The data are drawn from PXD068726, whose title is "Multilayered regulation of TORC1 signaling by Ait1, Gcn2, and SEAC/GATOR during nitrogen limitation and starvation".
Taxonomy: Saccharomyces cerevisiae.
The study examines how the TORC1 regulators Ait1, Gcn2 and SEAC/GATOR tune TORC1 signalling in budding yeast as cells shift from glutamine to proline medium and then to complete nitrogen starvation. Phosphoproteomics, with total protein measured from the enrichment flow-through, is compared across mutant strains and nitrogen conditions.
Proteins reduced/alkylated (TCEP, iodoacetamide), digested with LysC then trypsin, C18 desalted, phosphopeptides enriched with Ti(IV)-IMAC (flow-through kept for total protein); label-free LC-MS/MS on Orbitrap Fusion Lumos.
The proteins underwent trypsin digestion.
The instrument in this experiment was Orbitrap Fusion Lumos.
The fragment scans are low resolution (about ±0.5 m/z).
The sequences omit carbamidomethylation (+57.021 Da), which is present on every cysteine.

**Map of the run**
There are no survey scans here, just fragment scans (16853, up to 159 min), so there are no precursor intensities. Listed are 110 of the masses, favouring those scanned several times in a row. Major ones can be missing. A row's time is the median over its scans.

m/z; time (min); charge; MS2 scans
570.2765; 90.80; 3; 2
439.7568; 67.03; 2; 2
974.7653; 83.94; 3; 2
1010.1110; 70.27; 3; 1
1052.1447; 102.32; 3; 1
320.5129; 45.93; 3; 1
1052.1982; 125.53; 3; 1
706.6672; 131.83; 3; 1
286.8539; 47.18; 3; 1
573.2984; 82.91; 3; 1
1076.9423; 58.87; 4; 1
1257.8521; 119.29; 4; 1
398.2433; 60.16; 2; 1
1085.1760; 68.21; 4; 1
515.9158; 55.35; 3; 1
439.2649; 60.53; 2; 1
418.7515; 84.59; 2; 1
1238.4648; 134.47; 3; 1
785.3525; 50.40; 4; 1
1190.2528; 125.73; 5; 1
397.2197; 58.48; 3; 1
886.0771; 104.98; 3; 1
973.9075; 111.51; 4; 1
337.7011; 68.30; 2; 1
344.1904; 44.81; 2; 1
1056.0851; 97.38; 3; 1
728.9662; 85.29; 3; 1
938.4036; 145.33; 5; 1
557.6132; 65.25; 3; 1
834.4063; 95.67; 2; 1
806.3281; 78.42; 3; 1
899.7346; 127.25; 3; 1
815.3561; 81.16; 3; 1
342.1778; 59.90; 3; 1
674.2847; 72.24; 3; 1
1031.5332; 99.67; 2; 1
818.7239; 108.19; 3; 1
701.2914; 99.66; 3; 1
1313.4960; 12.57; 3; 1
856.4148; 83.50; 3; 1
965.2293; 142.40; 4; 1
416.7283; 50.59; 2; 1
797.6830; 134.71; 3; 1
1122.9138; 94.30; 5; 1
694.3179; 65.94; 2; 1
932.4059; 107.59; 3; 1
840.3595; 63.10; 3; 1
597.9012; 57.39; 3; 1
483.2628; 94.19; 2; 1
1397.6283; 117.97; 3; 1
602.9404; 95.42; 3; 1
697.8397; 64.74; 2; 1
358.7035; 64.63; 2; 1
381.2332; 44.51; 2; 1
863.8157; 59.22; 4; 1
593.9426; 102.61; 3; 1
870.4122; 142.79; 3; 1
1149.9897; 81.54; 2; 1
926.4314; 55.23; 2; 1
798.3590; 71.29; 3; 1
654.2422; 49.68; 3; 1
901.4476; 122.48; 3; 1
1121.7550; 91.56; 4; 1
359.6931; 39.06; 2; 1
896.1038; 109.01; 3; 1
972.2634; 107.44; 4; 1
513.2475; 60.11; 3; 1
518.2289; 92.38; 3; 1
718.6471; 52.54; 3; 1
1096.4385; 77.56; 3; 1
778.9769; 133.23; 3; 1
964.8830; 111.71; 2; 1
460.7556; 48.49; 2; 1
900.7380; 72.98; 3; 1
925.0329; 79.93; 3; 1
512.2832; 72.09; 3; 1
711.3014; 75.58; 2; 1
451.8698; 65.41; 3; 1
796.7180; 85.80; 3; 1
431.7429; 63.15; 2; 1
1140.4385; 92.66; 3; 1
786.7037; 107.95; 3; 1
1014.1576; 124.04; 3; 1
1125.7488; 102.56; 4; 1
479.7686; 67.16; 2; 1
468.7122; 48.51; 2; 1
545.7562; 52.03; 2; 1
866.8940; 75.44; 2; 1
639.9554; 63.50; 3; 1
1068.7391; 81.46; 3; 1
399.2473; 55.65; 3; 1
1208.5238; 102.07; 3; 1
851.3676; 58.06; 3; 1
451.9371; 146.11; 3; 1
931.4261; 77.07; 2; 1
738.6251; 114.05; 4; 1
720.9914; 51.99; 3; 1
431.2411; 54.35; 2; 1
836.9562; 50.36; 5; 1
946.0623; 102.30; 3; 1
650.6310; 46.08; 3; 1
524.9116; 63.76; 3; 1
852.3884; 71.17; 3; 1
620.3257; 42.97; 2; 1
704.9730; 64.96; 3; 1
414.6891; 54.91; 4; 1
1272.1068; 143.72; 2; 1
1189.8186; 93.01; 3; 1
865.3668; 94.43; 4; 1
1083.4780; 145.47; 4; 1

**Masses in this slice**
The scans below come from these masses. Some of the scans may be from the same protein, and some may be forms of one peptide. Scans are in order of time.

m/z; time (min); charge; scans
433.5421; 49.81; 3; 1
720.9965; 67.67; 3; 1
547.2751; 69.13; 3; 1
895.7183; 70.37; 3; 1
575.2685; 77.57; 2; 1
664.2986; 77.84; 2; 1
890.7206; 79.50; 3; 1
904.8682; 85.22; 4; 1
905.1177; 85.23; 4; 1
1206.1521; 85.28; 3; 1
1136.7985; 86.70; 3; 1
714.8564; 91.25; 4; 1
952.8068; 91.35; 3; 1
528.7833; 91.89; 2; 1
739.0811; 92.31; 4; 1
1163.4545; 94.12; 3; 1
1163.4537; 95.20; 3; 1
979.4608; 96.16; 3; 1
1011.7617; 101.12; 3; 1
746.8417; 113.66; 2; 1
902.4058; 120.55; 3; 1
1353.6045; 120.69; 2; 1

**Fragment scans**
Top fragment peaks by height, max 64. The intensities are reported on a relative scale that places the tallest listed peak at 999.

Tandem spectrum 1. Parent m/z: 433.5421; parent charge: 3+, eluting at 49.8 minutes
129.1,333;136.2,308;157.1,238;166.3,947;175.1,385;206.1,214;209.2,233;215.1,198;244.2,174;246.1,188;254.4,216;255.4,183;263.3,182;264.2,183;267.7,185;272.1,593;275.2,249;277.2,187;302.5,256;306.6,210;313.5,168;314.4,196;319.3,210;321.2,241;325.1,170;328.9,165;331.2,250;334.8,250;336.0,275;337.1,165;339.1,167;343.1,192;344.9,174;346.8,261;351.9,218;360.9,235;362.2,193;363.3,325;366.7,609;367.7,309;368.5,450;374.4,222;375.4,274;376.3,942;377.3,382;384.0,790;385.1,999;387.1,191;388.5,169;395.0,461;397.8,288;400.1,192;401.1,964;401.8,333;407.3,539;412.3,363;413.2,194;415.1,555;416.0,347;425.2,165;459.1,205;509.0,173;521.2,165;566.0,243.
Assignments: -
Hits: unknown

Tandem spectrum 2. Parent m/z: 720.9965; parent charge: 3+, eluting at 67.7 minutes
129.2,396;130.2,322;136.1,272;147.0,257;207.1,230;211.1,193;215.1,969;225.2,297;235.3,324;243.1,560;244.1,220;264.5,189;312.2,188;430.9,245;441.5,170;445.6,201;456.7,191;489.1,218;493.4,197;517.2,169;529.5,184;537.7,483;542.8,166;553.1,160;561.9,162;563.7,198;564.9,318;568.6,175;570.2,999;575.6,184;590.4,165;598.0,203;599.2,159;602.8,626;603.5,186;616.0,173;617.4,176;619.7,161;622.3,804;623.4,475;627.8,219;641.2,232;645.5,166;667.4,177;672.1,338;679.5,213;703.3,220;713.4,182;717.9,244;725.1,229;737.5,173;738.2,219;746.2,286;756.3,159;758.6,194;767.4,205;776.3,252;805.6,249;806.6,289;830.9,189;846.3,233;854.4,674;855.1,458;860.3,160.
Assignments: -
Hits: unassigned

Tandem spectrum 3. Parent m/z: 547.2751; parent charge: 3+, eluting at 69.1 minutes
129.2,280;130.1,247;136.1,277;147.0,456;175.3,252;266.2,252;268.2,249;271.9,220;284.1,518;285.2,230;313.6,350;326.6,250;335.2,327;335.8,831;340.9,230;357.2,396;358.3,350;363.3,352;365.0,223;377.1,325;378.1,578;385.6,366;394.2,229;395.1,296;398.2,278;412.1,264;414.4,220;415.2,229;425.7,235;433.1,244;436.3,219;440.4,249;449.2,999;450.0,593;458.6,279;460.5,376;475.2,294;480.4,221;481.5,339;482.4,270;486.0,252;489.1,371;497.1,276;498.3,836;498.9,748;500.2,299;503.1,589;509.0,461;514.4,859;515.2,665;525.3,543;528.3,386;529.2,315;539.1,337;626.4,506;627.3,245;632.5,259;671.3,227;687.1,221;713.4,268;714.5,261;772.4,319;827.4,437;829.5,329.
Assignments: 147.0 [y1 +K]; 284.1 [y2 +H]; 412.1 [y3 +Q]; 525.3 [y4 +L]; 626.4 [y5 +T]; 713.4 [y6 +S]; 385.6 [y7 2+ +G]; 827.4 [y8 +G]; 414.4 [y8 2+]; 398.2 [b3 +QRL]; 268.2 [b2-NH3]; 772.4 [b7-H3PO4]; 415.2 [b8-H3PO4 2+ or y11 3+]; 514.4 [p-H3PO4 3+]; 627.3 [y5 M+1]
Hits:
#1 QRLFST(+79.97)GGSTLQHK (55%)
#2 QRLFS(+79.97)TGGSTLQHK (45%)
The site of the modification is ambiguous.
From: Verprolin (VRP1, P37370)

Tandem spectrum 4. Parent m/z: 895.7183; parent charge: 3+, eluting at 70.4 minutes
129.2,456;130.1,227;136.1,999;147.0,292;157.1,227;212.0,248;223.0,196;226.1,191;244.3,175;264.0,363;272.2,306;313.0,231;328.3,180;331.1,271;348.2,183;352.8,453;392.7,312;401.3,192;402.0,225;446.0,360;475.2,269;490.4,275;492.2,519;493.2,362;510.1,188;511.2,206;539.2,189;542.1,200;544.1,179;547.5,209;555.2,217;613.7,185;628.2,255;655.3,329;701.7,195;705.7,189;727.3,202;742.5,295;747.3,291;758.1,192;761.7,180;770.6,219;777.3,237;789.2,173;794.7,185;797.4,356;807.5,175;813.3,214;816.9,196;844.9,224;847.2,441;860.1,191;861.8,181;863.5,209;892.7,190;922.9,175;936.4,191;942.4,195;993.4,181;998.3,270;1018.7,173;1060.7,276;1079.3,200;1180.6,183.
Assignments: 147.0 [y1 +K]; 331.1 [y3 +PS]; 942.4 [y18 2+]; 212.0 [b2 +NP]; 313.0 [b3 +T]; 547.5 [b10 2+]; 1180.6 [b11 +S]; 129.2 [y1-H2O]; 510.1 [b5-H3PO4]; 758.1 [b15-H3PO4 2+]
Hits:
#1 NPTKS(+79.97)PPPPPSPSTM(+15.99)DTGTSNS(+79.97)PSK (35%)
#2 NPTKS(+79.97)PPPPPS(+79.97)PSTM(+15.99)DTGTSNSPSK (20%)
#3 NPTKS(+79.97)PPPPPSPS(+79.97)TM(+15.99)DTGTSNSPSK (15%)
#4 NPTKS(+79.97)PPPPPSPST(+79.97)M(+15.99)DTGTSNSPSK (10%)
The site of the modification is ambiguous.
From: Verprolin (VRP1, P37370), if the peptide is right

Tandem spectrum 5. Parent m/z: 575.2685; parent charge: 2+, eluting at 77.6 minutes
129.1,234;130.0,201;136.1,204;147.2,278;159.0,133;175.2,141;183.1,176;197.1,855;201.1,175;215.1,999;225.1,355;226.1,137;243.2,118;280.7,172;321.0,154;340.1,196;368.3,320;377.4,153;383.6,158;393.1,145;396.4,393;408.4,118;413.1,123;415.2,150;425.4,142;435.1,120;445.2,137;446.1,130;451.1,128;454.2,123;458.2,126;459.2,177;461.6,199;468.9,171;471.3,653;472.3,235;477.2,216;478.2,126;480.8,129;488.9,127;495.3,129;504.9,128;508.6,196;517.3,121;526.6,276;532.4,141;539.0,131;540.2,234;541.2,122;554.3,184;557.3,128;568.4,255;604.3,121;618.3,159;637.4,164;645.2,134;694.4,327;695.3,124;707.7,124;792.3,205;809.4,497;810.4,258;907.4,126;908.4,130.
Assignments: 147.2 [y1 +K]; 471.3 [y4 +PNI]; 368.3 [y6 2+ +PS(+79.97)]; 907.4 [y8 +DG]; 243.2 [b2 +EI]; 415.2 [b4 +DG]; 129.1 [y1-H2O]; 540.2 [y5-H3PO4]; 637.4 [y6-H3PO4]; 694.4 [y7-H3PO4]; 809.4 [y8-H3PO4]; 225.1 [b2-H2O]; 340.1 [b3-H2O]; 215.1 [a2]; 454.2 [y8 2+ or y4-NH3]; 792.3 [y7 or b8-H3PO4]; 472.3 [y4 M+1]; 695.3 [y7-H3PO4 M+1]; 810.4 [y8-H3PO4 M+1]
Hits:
#1 EIDGPS(+79.97)PNIK (99%)
From: M-phase inducer phosphatase (MIH1, P23748)

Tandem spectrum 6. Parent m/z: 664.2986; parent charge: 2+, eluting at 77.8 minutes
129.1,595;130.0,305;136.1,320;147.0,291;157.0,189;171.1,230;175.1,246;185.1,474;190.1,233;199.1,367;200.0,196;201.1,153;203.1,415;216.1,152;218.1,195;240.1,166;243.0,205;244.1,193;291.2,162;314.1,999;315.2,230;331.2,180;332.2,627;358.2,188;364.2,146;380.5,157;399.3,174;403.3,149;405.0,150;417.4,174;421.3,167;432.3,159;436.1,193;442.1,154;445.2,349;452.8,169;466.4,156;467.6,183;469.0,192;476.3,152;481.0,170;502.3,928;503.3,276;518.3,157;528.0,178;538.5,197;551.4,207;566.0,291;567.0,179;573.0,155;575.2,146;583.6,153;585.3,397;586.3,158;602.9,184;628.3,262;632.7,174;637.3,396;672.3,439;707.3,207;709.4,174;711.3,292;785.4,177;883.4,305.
Assignments: 147.0 [y1 +K]; 291.2 [y3 +GS]; 502.3 [y5 +PN]; 883.4 [y8 +IST(+79.97)]; 203.1 [b2 +DS]; 332.2 [b3 +E]; 445.2 [b4 +I]; 129.1 [y1-H2O]; 585.3 [y6-H3PO4]; 672.3 [y7-H3PO4]; 785.4 [y8-H3PO4]; 185.1 [b2-H2O]; 314.1 [b3-H2O]; 175.1 [a2]; 503.3 [y5 M+1]; 586.3 [y6-H3PO4 M+1]
Hits:
#1 DSEIIST(+79.97)PNGSK (98%)
From: Kinetochore protein SPC24 (SPC24, Q04477)

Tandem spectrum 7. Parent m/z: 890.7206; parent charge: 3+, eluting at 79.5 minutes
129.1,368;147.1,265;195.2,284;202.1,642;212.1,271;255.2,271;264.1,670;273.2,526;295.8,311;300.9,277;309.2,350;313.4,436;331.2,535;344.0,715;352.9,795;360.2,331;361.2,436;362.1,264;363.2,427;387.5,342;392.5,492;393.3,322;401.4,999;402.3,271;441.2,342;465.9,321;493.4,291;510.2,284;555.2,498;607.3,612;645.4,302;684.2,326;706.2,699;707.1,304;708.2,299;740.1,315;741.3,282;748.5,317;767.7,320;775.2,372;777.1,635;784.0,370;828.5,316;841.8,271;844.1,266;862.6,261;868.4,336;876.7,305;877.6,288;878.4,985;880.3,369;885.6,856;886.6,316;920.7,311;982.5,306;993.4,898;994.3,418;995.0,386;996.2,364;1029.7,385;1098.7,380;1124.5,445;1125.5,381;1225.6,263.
Assignments: 147.1 [y1 +K]; 331.2 [y3 +PS]; 878.4 [y9]; 993.4 [y10 +D]; 1124.5 [y11 +M]; 1225.6 [y12 +T]; 212.1 [b2 +NP]; 441.2 [b4 +TK]; 129.1 [y1-H2O]; 510.2 [b5-H3PO4]; 607.3 [b6-H3PO4]; 352.9 [b7-H3PO4 2+]; 994.3 [y10 M+1]; 1125.5 [y11 M+1]
Hits:
#1 NPTKS(+79.97)PPPPPS(+79.97)PSTMDTGTSNSPSK isolated at M+1 (80%)
#2 NPTKS(+79.97)PPPPPSPS(+79.97)TMDTGTSNSPSK isolated at M+1 (10%)
The site of the modification is ambiguous.
From: Verprolin (VRP1, P37370)

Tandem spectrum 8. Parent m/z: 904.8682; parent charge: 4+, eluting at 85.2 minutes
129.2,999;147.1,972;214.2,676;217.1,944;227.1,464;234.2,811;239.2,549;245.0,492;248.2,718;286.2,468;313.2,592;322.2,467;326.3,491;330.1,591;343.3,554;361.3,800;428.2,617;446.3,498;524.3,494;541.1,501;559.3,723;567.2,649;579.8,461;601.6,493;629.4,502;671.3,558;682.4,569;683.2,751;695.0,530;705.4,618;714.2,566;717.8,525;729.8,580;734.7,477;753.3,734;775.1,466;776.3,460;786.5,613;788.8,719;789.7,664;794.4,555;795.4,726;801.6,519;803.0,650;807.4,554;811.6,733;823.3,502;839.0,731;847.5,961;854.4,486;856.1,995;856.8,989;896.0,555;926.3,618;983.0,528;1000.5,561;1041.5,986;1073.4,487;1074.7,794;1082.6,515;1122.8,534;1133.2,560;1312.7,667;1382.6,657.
Assignments: 147.1 [y1 +K]; 248.2 [y2 +T]; 361.3 [y3 +L]; 524.3 [y4 +Y]; 682.4 [y6 +SA]; 811.6 [y7 +E]; 926.3 [y8 +D]; 1041.5 [y9 +D]; 683.2 [b6]; 729.8 [b13 2+]; 1082.6 [b20-H3PO4 2+]
Hits:
#1 KRGSSS(+79.97)FGNDDINNNDDDDDANEDDESAYLTK (35%)
#2 KRGSS(+79.97)SFGNDDINNNDDDDDANEDDESAYLTK (30%)
#3 KRGS(+79.97)SSFGNDDINNNDDDDDANEDDESAYLTK (30%)
The site of the modification is ambiguous.
From: SIT4-associating protein SAP155 (SAP155, P43612)

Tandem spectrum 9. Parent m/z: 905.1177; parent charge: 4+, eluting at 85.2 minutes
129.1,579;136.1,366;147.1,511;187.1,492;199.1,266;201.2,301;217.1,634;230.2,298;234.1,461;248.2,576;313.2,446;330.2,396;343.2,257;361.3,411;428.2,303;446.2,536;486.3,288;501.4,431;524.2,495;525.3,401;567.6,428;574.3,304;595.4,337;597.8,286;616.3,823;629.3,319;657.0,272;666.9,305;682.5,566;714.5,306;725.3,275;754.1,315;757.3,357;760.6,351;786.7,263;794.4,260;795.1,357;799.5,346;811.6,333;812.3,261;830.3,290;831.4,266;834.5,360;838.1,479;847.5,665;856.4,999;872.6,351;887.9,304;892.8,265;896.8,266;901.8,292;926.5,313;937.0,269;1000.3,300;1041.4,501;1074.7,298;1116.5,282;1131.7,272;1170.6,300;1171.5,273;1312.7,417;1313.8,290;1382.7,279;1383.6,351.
Assignments: 147.1 [y1 +K]; 248.2 [y2 +T]; 361.3 [y3 +L]; 524.2 [y4 +Y]; 595.4 [y5 +A]; 682.5 [y6 +S]; 811.6 [y7 +E]; 926.5 [y8 +D]; 1041.4 [y9 +D]; 1170.6 [y10 +E]; 830.3 [b7]; 501.4 [b9 2+ +GN]; 1116.5 [b10 +D]; 616.3 [b11 2+ +D]; 786.7 [b14 2+ +INN]; 901.8 [b16 2+ +ND]; 1131.7 [b20 2+]; 129.1 [y1-H2O]; 230.2 [y2-H2O]; 343.2 [y3-H2O]; 794.4 [y7-NH3]; 812.3 [b7-H2O]; 795.1 [b15-H3PO4 2+]; 892.8 [b16-H2O 2+ or b16-NH3 2+]; 136.1 [imm. Y]; 1171.5 [y10 M+1]
Hits:
#1 KRGSS(+79.97)SFGNDDINNNDDDDDANEDDESAYLTK isolated at M+1 (35%)
#2 KRGS(+79.97)SSFGNDDINNNDDDDDANEDDESAYLTK isolated at M+1 (35%)
#3 KRGSSS(+79.97)FGNDDINNNDDDDDANEDDESAYLTK isolated at M+1 (20%)
The site of the modification is ambiguous.
From: SIT4-associating protein SAP155 (SAP155, P43612)

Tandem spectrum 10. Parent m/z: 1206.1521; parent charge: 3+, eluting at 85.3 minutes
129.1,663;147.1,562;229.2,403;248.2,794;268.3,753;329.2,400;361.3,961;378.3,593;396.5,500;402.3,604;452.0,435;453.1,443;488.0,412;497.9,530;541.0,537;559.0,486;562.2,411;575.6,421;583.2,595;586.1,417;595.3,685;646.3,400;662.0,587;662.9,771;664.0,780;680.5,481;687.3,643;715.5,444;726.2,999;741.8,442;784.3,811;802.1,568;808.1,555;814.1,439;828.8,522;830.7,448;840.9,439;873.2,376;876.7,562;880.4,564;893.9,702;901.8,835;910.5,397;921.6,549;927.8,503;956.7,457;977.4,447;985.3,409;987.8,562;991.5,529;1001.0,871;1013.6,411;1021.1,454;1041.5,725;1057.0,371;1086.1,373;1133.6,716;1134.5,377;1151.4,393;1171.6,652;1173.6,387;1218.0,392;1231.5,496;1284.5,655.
Assignments: 147.1 [y1 +K]; 248.2 [y2 +T]; 361.3 [y3 +L]; 595.3 [y5 +AY]; 1041.5 [y9]; 1284.5 [y11 +NE]; 559.0 [b10 2+]; 1231.5 [b11 +D]; 901.8 [b16 2+]; 129.1 [y1-H2O]; 1173.6 [p-H3PO4 3+]
Hits:
#1 KRGSSS(+79.97)FGNDDINNNDDDDDANEDDESAYLTK (25%)
#2 KRGSS(+79.97)SFGNDDINNNDDDDDANEDDESAYLTK (25%)
#3 KRGS(+79.97)SSFGNDDINNNDDDDDANEDDESAYLTK (20%)
#4 KRGSSSFGNDDINNNDDDDDANEDDES(+79.97)AYLTK (20%)
The site of the modification is ambiguous.
From: SIT4-associating protein SAP155 (SAP155, P43612)

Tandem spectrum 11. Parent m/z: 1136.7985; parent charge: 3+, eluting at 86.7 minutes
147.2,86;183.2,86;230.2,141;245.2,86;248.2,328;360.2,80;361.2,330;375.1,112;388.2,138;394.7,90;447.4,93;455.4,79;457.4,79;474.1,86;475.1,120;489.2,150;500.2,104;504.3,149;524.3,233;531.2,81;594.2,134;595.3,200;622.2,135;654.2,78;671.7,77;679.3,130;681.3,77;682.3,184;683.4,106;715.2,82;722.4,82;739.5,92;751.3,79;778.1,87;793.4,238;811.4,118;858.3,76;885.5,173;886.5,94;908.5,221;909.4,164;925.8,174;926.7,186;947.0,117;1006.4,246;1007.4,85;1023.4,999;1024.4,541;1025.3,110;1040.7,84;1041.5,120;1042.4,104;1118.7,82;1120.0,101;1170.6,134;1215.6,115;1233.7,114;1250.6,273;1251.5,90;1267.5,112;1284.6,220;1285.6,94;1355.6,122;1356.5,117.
Assignments: 147.2 [y1 +K]; 248.2 [y2 +T]; 361.2 [y3 +L]; 524.3 [y4 +Y]; 595.3 [y5 +A]; 682.3 [y6 +S]; 811.4 [y7 +E]; 1041.5 [y9 +DD]; 1170.6 [y10 +E]; 1284.6 [y11 +N]; 1355.6 [y12 +A]; 388.2 [b4]; 475.1 [b5 +S]; 622.2 [b6 +F]; 679.3 [b7 +G]; 793.4 [b8 +N]; 1023.4 [b10 +DD]; 1250.6 [b12 +IN]; 1120.0 [b21 2+]; 230.2 [y2-H2O]; 1267.5 [y11-NH3]; 457.4 [b5-H2O]; 1006.4 [b10-NH3]; 360.2 [a4]; 683.4 [y6 M+1]; 1007.4 [b10-NH3 M+1]; 1024.4 [b10 M+1]; 1251.5 [b12 M+1]; 1285.6 [y11 M+1]; 1356.5 [y12 M+1]
Hits:
#1 RGSSSFGNDDINNNDDDDDANEDDESAYLTK (99%)
From: SIT4-associating protein SAP155 (SAP155, P43612)

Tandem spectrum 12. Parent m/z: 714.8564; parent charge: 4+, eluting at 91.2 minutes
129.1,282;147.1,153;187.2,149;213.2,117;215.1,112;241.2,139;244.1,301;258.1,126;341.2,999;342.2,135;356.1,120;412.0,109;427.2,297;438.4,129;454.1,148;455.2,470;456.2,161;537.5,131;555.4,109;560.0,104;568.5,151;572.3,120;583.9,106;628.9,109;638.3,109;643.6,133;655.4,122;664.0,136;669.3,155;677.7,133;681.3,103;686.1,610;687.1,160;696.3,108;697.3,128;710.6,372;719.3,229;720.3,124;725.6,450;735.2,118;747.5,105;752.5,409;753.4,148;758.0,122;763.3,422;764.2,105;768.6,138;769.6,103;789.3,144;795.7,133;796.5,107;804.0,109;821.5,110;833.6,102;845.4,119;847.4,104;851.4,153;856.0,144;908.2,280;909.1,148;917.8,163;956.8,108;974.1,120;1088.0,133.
Assignments: 147.1 [y1 +K]; 244.1 [y2 +P]; 341.2 [y3 +P]; 455.2 [y4 +N]; 568.5 [y5 +I]; 655.4 [y6 +S]; 752.5 [y7 +P]; 956.8 [y17 2+]; 681.3 [y18 3+ +K]; 258.1 [b2 +QE]; 129.1 [y1-H2O]; 725.6 [y21-H3PO4 3+]; 356.1 [b3-NH3]; 454.1 [b4-H2O]; 763.3 [b14-H2O 2+ or y22-H3PO4 3+]; 710.6 [p-H2O 4+]; 456.2 [y4 M+1]; 753.4 [y7 M+1]
Hits:
#1 QEDVIGSSKDDNVRPSPIS(+79.97)PSINPPK (60%)
#2 QEDVIGSSKDDNVRPS(+79.97)PISPSINPPK (35%)
The site of the modification is ambiguous.
From: Verprolin (VRP1, P37370)

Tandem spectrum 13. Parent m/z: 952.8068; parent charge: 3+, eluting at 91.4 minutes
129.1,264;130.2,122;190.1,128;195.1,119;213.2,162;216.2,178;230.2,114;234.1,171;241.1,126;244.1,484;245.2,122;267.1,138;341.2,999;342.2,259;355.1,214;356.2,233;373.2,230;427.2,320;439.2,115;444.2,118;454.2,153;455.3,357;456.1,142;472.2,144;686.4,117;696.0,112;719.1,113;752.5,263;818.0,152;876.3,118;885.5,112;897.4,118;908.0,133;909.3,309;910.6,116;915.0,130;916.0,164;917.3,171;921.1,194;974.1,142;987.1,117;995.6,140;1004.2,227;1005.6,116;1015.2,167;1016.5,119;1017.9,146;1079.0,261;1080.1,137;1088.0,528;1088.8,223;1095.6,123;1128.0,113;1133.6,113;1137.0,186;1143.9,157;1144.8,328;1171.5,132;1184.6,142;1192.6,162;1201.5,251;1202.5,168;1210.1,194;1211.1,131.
Assignments: 244.1 [y2 +PK]; 341.2 [y3 +P]; 455.3 [y4 +N]; 752.5 [y7 +PSI]; 373.2 [b3 +QED]; 472.2 [b4 +V]; 1144.8 [b21 2+]; 129.1 [y1-H2O]; 908.0 [y17-H3PO4 2+]; 1088.0 [y21-H3PO4 2+]; 241.1 [b2-NH3]; 355.1 [b3-H2O]; 356.2 [b3-NH3]; 454.2 [b4-H2O]; 1004.2 [b19-H3PO4 2+]; 230.2 [a2]; 444.2 [a4]; 456.1 [y4 M+1]
Hits:
#1 QEDVIGSSKDDNVRPSPIS(+79.97)PSINPPK (65%)
#2 QEDVIGSSKDDNVRPS(+79.97)PISPSINPPK (25%)
The site of the modification is ambiguous.
From: Verprolin (VRP1, P37370)

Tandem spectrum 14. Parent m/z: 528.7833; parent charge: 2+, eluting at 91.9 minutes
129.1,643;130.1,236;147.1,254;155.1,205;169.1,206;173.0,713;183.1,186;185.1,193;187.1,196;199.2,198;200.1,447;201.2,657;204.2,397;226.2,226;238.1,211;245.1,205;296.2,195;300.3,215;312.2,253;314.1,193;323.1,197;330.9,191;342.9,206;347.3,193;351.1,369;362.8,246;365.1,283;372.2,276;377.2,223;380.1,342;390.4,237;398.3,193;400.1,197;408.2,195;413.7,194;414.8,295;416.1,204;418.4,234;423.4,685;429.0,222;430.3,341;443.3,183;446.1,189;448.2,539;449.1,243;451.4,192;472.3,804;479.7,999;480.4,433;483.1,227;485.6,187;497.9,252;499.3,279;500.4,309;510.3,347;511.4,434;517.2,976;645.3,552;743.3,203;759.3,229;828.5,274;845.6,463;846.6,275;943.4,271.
Assignments: 147.1 [y1 +K]; 204.2 [y2 +G]; 351.1 [y3 +F]; 448.2 [y4 +P]; 743.3 [y6 +KS(+79.97)]; 372.2 [y6 2+]; 943.4 [y8 +SL]; 472.3 [y8 2+]; 201.2 [b2 +IS]; 314.1 [b3 +L]; 129.1 [y1-H2O]; 187.1 [y2-NH3]; 517.2 [y5-H3PO4]; 645.3 [y6-H3PO4]; 845.6 [y8-H3PO4]; 423.4 [y8-H3PO4 2+]; 183.1 [b2-H2O]; 296.2 [b3-H2O]; 511.4 [b5-H3PO4]; 173.0 [a2]; 479.7 [p-H3PO4 2+]; 846.6 [y8-H3PO4 M+1]
Hits:
#1 ISLKS(+79.97)PFGK (99%)
From: M-phase inducer phosphatase (MIH1, P23748)

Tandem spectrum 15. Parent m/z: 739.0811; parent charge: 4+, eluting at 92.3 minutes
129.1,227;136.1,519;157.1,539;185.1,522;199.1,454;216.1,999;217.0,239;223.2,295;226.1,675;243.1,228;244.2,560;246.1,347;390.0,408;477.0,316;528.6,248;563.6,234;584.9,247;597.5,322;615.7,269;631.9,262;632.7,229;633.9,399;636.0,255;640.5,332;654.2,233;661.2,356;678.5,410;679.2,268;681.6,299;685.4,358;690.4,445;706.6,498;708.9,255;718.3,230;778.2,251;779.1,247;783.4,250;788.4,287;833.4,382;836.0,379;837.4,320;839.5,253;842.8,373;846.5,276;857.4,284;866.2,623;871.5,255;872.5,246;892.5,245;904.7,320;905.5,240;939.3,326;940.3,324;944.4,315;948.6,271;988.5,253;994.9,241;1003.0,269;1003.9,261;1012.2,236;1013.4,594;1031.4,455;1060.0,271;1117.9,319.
Assignments: 390.0 [y3 +TNR]; 633.9 [y10 2+]; 836.0 [y14 2+]; 904.7 [y15 2+ +H]; 1117.9 [y19 2+]; 842.8 [y21 3+ +YE]; 244.2 [b2 +NE]; 833.4 [b7]; 157.1 [y1-H2O]; 857.4 [y7-H2O]; 584.9 [y10-H3PO4 2+]; 1012.2 [y18-H3PO4 2+]; 226.1 [b2-H2O]; 216.1 [a2]; 944.4 [y8-H3PO4 or b8-NH3]; 136.1 [imm. Y]
Hits:
#1 NEPSYELQNAHSGLFHSS(+79.97)NEELTNR (70%)
#2 NEPSYELQNAHSGLFHS(+79.97)SNEELTNR (20%)
#3 NEPSYELQNAHSGLFHSSNEELT(+79.97)NR (5%)
The site of the modification is ambiguous.
From: Chitin synthase 1 (CHS1, P08004)

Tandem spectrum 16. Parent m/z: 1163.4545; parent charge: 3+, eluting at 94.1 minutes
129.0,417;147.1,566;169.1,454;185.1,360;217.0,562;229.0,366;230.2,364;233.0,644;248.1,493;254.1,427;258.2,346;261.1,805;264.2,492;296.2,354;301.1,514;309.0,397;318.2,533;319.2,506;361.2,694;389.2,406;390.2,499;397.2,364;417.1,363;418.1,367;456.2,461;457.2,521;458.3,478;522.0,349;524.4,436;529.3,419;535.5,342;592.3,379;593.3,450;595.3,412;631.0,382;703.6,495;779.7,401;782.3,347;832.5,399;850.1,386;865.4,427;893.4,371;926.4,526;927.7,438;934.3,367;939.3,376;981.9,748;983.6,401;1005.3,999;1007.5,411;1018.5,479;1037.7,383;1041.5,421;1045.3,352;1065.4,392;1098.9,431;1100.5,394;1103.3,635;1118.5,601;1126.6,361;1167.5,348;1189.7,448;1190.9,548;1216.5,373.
Assignments: 147.1 [y1 +K]; 248.1 [y2 +T]; 361.2 [y3 +L]; 524.4 [y4 +Y]; 595.3 [y5 +A]; 926.4 [y8 +DES]; 1041.5 [y9 +D]; 301.1 [b3 +RGS]; 1103.3 [b10]; 779.7 [b14 2+]; 457.2 [b5-H3PO4]; 1018.5 [b19-H3PO4 2+]; 129.0 [a1 or y1-H2O]
Hits:
#1 RGSS(+79.97)SFGNDDINNNDDDDDANEDDESAYLTK (35%)
#2 RGSSS(+79.97)FGNDDINNNDDDDDANEDDESAYLTK (35%)
#3 RGS(+79.97)SSFGNDDINNNDDDDDANEDDESAYLTK (25%)
The site of the modification is ambiguous.
From: SIT4-associating protein SAP155 (SAP155, P43612)

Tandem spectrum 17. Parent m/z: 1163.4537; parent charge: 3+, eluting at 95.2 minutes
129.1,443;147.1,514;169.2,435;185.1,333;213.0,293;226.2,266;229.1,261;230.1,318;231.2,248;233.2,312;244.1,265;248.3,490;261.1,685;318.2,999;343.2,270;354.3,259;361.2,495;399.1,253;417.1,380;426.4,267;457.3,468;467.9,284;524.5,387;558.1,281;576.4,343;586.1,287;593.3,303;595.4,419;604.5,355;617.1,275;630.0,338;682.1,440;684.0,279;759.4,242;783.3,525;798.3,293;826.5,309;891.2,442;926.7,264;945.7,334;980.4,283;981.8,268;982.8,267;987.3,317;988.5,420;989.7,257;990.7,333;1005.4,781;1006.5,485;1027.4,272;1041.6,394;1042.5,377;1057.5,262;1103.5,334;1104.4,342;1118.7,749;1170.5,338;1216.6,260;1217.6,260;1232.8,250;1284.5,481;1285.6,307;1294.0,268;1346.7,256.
Assignments: 147.1 [y1 +K]; 248.3 [y2 +T]; 361.2 [y3 +L]; 524.5 [y4 +Y]; 595.4 [y5 +A]; 926.7 [y8 +DES]; 1041.6 [y9 +D]; 1170.5 [y10 +E]; 586.1 [y10 2+]; 1284.5 [y11 +N]; 759.4 [b7]; 988.5 [b9 +ND]; 1216.6 [b11 +DI]; 457.3 [b5-H3PO4]; 229.1 [b5-H3PO4 2+]; 1005.4 [b10-H3PO4]; 617.1 [b12-H3PO4 2+]; 1346.7 [b13-H3PO4]; 129.1 [a1 or y1-H2O]; 989.7 [b9 M+1]; 1006.5 [b10-H3PO4 M+1]; 1285.6 [y11 M+1]
Hits:
#1 RGSS(+79.97)SFGNDDINNNDDDDDANEDDESAYLTK (35%)
#2 RGSSS(+79.97)FGNDDINNNDDDDDANEDDESAYLTK (35%)
#3 RGS(+79.97)SSFGNDDINNNDDDDDANEDDESAYLTK (25%)
The site of the modification is ambiguous.
From: SIT4-associating protein SAP155 (SAP155, P43612)

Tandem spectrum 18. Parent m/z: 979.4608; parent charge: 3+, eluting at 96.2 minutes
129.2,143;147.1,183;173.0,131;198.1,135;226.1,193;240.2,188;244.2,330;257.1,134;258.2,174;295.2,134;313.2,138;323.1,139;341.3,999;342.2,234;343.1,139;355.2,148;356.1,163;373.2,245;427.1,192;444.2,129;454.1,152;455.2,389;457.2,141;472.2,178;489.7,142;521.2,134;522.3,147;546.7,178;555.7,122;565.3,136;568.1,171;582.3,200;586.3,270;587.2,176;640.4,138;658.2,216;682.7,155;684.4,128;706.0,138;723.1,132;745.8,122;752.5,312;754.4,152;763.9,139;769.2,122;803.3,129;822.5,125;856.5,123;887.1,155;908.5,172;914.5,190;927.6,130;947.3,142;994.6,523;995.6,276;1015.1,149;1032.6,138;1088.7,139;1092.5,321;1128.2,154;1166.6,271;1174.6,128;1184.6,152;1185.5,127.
Assignments: 147.1 [y1 +K]; 244.2 [y2 +P]; 341.3 [y3 +P]; 752.5 [y7]; 1032.6 [y9 +IS(+79.97)]; 565.3 [y10 2+ +P]; 258.2 [b2 +QE]; 373.2 [b3 +D]; 472.2 [b4 +V]; 1174.6 [b11]; 129.2 [y1-H2O]; 240.2 [b2-H2O]; 355.2 [b3-H2O]; 356.1 [b3-NH3]; 1092.5 [b20-H3PO4 2+]; 444.2 [a4]; 455.2 [y4 or b4-NH3]
Hits:
#1 QEDVIGSSKDDNVRPS(+79.97)PIS(+79.97)PSINPPK (55%)
#2 QEDVIGSS(+79.97)KDDNVRPSPIS(+79.97)PSINPPK (15%)
#3 QEDVIGS(+79.97)SKDDNVRPSPIS(+79.97)PSINPPK (10%)
The site of the modification is ambiguous.
From: Verprolin (VRP1, P37370), if the peptide is right

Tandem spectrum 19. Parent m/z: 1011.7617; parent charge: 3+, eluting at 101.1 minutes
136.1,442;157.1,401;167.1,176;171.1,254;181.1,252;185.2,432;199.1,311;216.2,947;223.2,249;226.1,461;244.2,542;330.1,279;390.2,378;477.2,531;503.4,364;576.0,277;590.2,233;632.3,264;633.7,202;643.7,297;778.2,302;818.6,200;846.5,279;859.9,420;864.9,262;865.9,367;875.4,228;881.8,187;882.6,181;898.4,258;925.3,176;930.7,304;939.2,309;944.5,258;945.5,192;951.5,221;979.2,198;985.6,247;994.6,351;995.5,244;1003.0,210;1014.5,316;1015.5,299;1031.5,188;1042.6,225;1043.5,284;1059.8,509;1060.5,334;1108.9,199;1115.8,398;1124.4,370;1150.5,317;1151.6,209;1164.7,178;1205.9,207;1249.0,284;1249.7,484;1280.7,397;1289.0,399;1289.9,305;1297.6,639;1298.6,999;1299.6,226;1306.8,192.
Assignments: 390.2 [y3 +TNR]; 503.4 [y4 +L]; 632.3 [y5 +E]; 875.4 [y7 +NE]; 1042.6 [y8 +S(+79.97)]; 244.2 [b2 +NE]; 157.1 [y1-H2O]; 1108.9 [y19-H3PO4 2+]; 226.1 [b2-H2O]; 216.2 [a2]; 898.4 [y23-H3PO4 3+ or y22 3+]; 979.2 [p-H3PO4 3+]; 136.1 [imm. Y]
Hits:
#1 NEPSYELQNAHS(+79.97)GLFHSS(+79.97)NEELTNR (40%)
#2 NEPSYELQNAHS(+79.97)GLFHS(+79.97)SNEELTNR (30%)
#3 NEPS(+79.97)YELQNAHSGLFHSS(+79.97)NEELTNR (10%)
#4 NEPSY(+79.97)ELQNAHSGLFHSS(+79.97)NEELTNR (5%)
The site of the modification is ambiguous.
From: Chitin synthase 1 (CHS1, P08004)

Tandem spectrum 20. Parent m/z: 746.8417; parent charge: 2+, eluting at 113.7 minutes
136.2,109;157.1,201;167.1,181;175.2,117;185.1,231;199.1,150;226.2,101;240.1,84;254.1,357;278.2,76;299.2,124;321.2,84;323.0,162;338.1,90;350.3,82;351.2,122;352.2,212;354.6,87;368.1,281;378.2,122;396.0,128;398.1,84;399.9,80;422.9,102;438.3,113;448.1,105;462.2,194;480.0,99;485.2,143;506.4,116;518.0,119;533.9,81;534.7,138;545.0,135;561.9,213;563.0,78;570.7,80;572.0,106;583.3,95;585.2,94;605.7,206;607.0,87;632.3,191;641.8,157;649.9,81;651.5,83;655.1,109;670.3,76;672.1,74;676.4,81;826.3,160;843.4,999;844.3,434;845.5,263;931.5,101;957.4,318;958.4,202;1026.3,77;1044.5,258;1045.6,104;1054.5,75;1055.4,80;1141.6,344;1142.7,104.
Assignments: 175.2 [y1 +R]; 338.1 [y2 +Y]; 485.2 [y3 +F]; 632.3 [y4 +F]; 843.4 [y6 +PN]; 957.4 [y7 +N]; 1044.5 [y8 +S]; 1141.6 [y9 +P]; 185.1 [b2 +LA]; 352.2 [b3 +S(+79.97)]; 167.1 [b2-H2O]; 254.1 [b3-H3PO4]; 351.2 [b4-H3PO4]; 157.1 [a2 or y1-H2O]; 844.3 [y6 M+1]; 958.4 [y7 M+1]; 1045.6 [y8 M+1]; 1142.7 [y9 M+1]
Hits:
#1 LAS(+79.97)PSNPNFFYR (99%)
From: M-phase inducer phosphatase (MIH1, P23748)

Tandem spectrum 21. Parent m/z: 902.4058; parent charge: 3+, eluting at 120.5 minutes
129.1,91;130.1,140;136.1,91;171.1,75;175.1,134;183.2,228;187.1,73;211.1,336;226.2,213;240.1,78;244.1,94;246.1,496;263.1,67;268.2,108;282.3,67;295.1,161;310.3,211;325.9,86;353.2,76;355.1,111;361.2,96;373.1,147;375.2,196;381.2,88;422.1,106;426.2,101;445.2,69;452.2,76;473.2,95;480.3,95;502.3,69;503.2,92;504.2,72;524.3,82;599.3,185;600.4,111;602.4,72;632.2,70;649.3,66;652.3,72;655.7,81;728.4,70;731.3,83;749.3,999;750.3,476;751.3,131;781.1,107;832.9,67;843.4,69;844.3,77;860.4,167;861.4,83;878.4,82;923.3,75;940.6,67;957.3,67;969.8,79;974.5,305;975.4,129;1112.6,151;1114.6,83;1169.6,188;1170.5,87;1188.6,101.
Assignments: 175.1 [y1 +R]; 246.1 [y2 +A]; 361.2 [y3 +D]; 524.3 [y4 +Y]; 652.3 [y5 +Q]; 749.3 [y6 +P]; 375.2 [y6 2+]; 974.5 [y8 +PQ]; 171.1 [b2 +VA]; 268.2 [b3 +P]; 381.2 [b4 +L]; 480.3 [b5 +V]; 731.3 [y6-H2O]; 860.4 [y7-NH3]; 240.1 [a3]; 353.2 [a4]; 136.1 [imm. Y]; 750.3 [y6 M+1]; 861.4 [y7-NH3 M+1]; 975.4 [y8 M+1]
Hits:
#1 VAPLVYEEENFEGSS(+79.97)PQPQYDAR (75%)
#2 VAPLVYEEENFEGS(+79.97)SPQPQYDAR (20%)
The site of the modification is ambiguous.
From: [PSI+] induction protein 2 (PIN2, Q12057)

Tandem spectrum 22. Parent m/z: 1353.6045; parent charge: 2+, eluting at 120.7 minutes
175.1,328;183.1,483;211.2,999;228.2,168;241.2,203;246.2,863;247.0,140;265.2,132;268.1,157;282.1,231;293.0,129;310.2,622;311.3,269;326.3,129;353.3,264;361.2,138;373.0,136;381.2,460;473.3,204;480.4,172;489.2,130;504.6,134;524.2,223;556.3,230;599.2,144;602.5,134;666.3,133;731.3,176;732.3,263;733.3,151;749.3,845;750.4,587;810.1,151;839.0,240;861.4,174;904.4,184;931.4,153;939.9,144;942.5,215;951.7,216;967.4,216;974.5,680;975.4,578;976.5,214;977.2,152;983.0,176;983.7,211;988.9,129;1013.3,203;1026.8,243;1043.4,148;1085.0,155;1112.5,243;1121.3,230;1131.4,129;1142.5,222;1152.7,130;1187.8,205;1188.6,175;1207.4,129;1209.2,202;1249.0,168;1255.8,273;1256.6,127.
Assignments: 175.1 [y1 +R]; 246.2 [y2 +A]; 361.2 [y3 +D]; 524.2 [y4 +Y]; 749.3 [y6 +PQ]; 974.5 [y8 +PQ]; 967.4 [y16 2+]; 268.1 [b3 +VAP]; 381.2 [b4 +L]; 480.4 [b5 +V]; 228.2 [y2-H2O]; 731.3 [y6-H2O]; 1043.4 [y9-H3PO4]; 983.0 [y17-H3PO4 2+]; 353.3 [a4]; 732.3 [y6-NH3 or y13-H3PO4 2+]
Hits:
#1 VAPLVYEEENFEGSS(+79.97)PQPQYDAR isolated at M+1 (85%)
#2 VAPLVYEEENFEGS(+79.97)SPQPQYDAR isolated at M+1 (10%)
The site of the modification is ambiguous.
From: [PSI+] induction protein 2 (PIN2, Q12057)

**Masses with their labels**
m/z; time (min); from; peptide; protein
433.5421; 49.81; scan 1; unlabelled; -
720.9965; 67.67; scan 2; unlabelled; -
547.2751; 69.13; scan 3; QRLFST(+79.97)GGSTLQHK (site uncertain); VRP1
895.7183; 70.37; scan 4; NPTKS(+79.97)PPPPPSPSTM(+15.99)DTGTSNS(+79.97)PSK (only a guess); VRP1, if the peptide is right
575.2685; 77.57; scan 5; EIDGPS(+79.97)PNIK; MIH1
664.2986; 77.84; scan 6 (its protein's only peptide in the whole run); DSEIIST(+79.97)PNGSK; SPC24 (rests on one peptide)
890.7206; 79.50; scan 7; NPTKS(+79.97)PPPPPS(+79.97)PSTMDTGTSNSPSK isolated at M+1 (site uncertain); VRP1
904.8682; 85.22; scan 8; KRGSSS(+79.97)FGNDDINNNDDDDDANEDDESAYLTK (site uncertain); SAP155
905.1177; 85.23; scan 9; KRGSS(+79.97)SFGNDDINNNDDDDDANEDDESAYLTK isolated at M+1 (site uncertain); SAP155
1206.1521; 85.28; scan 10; KRGSSS(+79.97)FGNDDINNNDDDDDANEDDESAYLTK (site uncertain); SAP155
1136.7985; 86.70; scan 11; RGSSSFGNDDINNNDDDDDANEDDESAYLTK; SAP155
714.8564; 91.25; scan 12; QEDVIGSSKDDNVRPSPIS(+79.97)PSINPPK (site uncertain); VRP1
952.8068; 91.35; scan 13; QEDVIGSSKDDNVRPSPIS(+79.97)PSINPPK (site uncertain); VRP1
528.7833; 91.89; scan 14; ISLKS(+79.97)PFGK; MIH1
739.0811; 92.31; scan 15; NEPSYELQNAHSGLFHSS(+79.97)NEELTNR (site uncertain); CHS1
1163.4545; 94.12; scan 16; RGSS(+79.97)SFGNDDINNNDDDDDANEDDESAYLTK (site uncertain); SAP155
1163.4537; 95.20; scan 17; RGSS(+79.97)SFGNDDINNNDDDDDANEDDESAYLTK (site uncertain); SAP155
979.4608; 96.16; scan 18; QEDVIGSSKDDNVRPS(+79.97)PIS(+79.97)PSINPPK (uncertain); VRP1, if the peptide is right
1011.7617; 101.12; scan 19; NEPSYELQNAHS(+79.97)GLFHSS(+79.97)NEELTNR (site uncertain); CHS1
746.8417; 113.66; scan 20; LAS(+79.97)PSNPNFFYR; MIH1
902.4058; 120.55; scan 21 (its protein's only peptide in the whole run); VAPLVYEEENFEGSS(+79.97)PQPQYDAR (site uncertain); PIN2 (rests on one peptide)
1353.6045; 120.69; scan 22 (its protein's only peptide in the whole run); VAPLVYEEENFEGSS(+79.97)PQPQYDAR isolated at M+1 (site uncertain); PIN2 (rests on one peptide)

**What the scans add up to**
- Scans 3, 7, 12 and 13: 3 peptides of Verprolin (VRP1, P37370). These scans cover residues 504-529, 699-723 and 727-740 of its 817 residues. Scans 4 and 18 may belong here too.
- Scans 5, 14 and 20: 3 peptides of M-phase inducer phosphatase (MIH1, P23748). These scans cover residues 23-31, 77-86 and 413-424 of its 554 residues.
- Scans 8, 9, 10, 11, 16 and 17: 2 peptides of SIT4-associating protein SAP155 (SAP155, P43612). These scans cover residues 250-281 of its 1002 residues.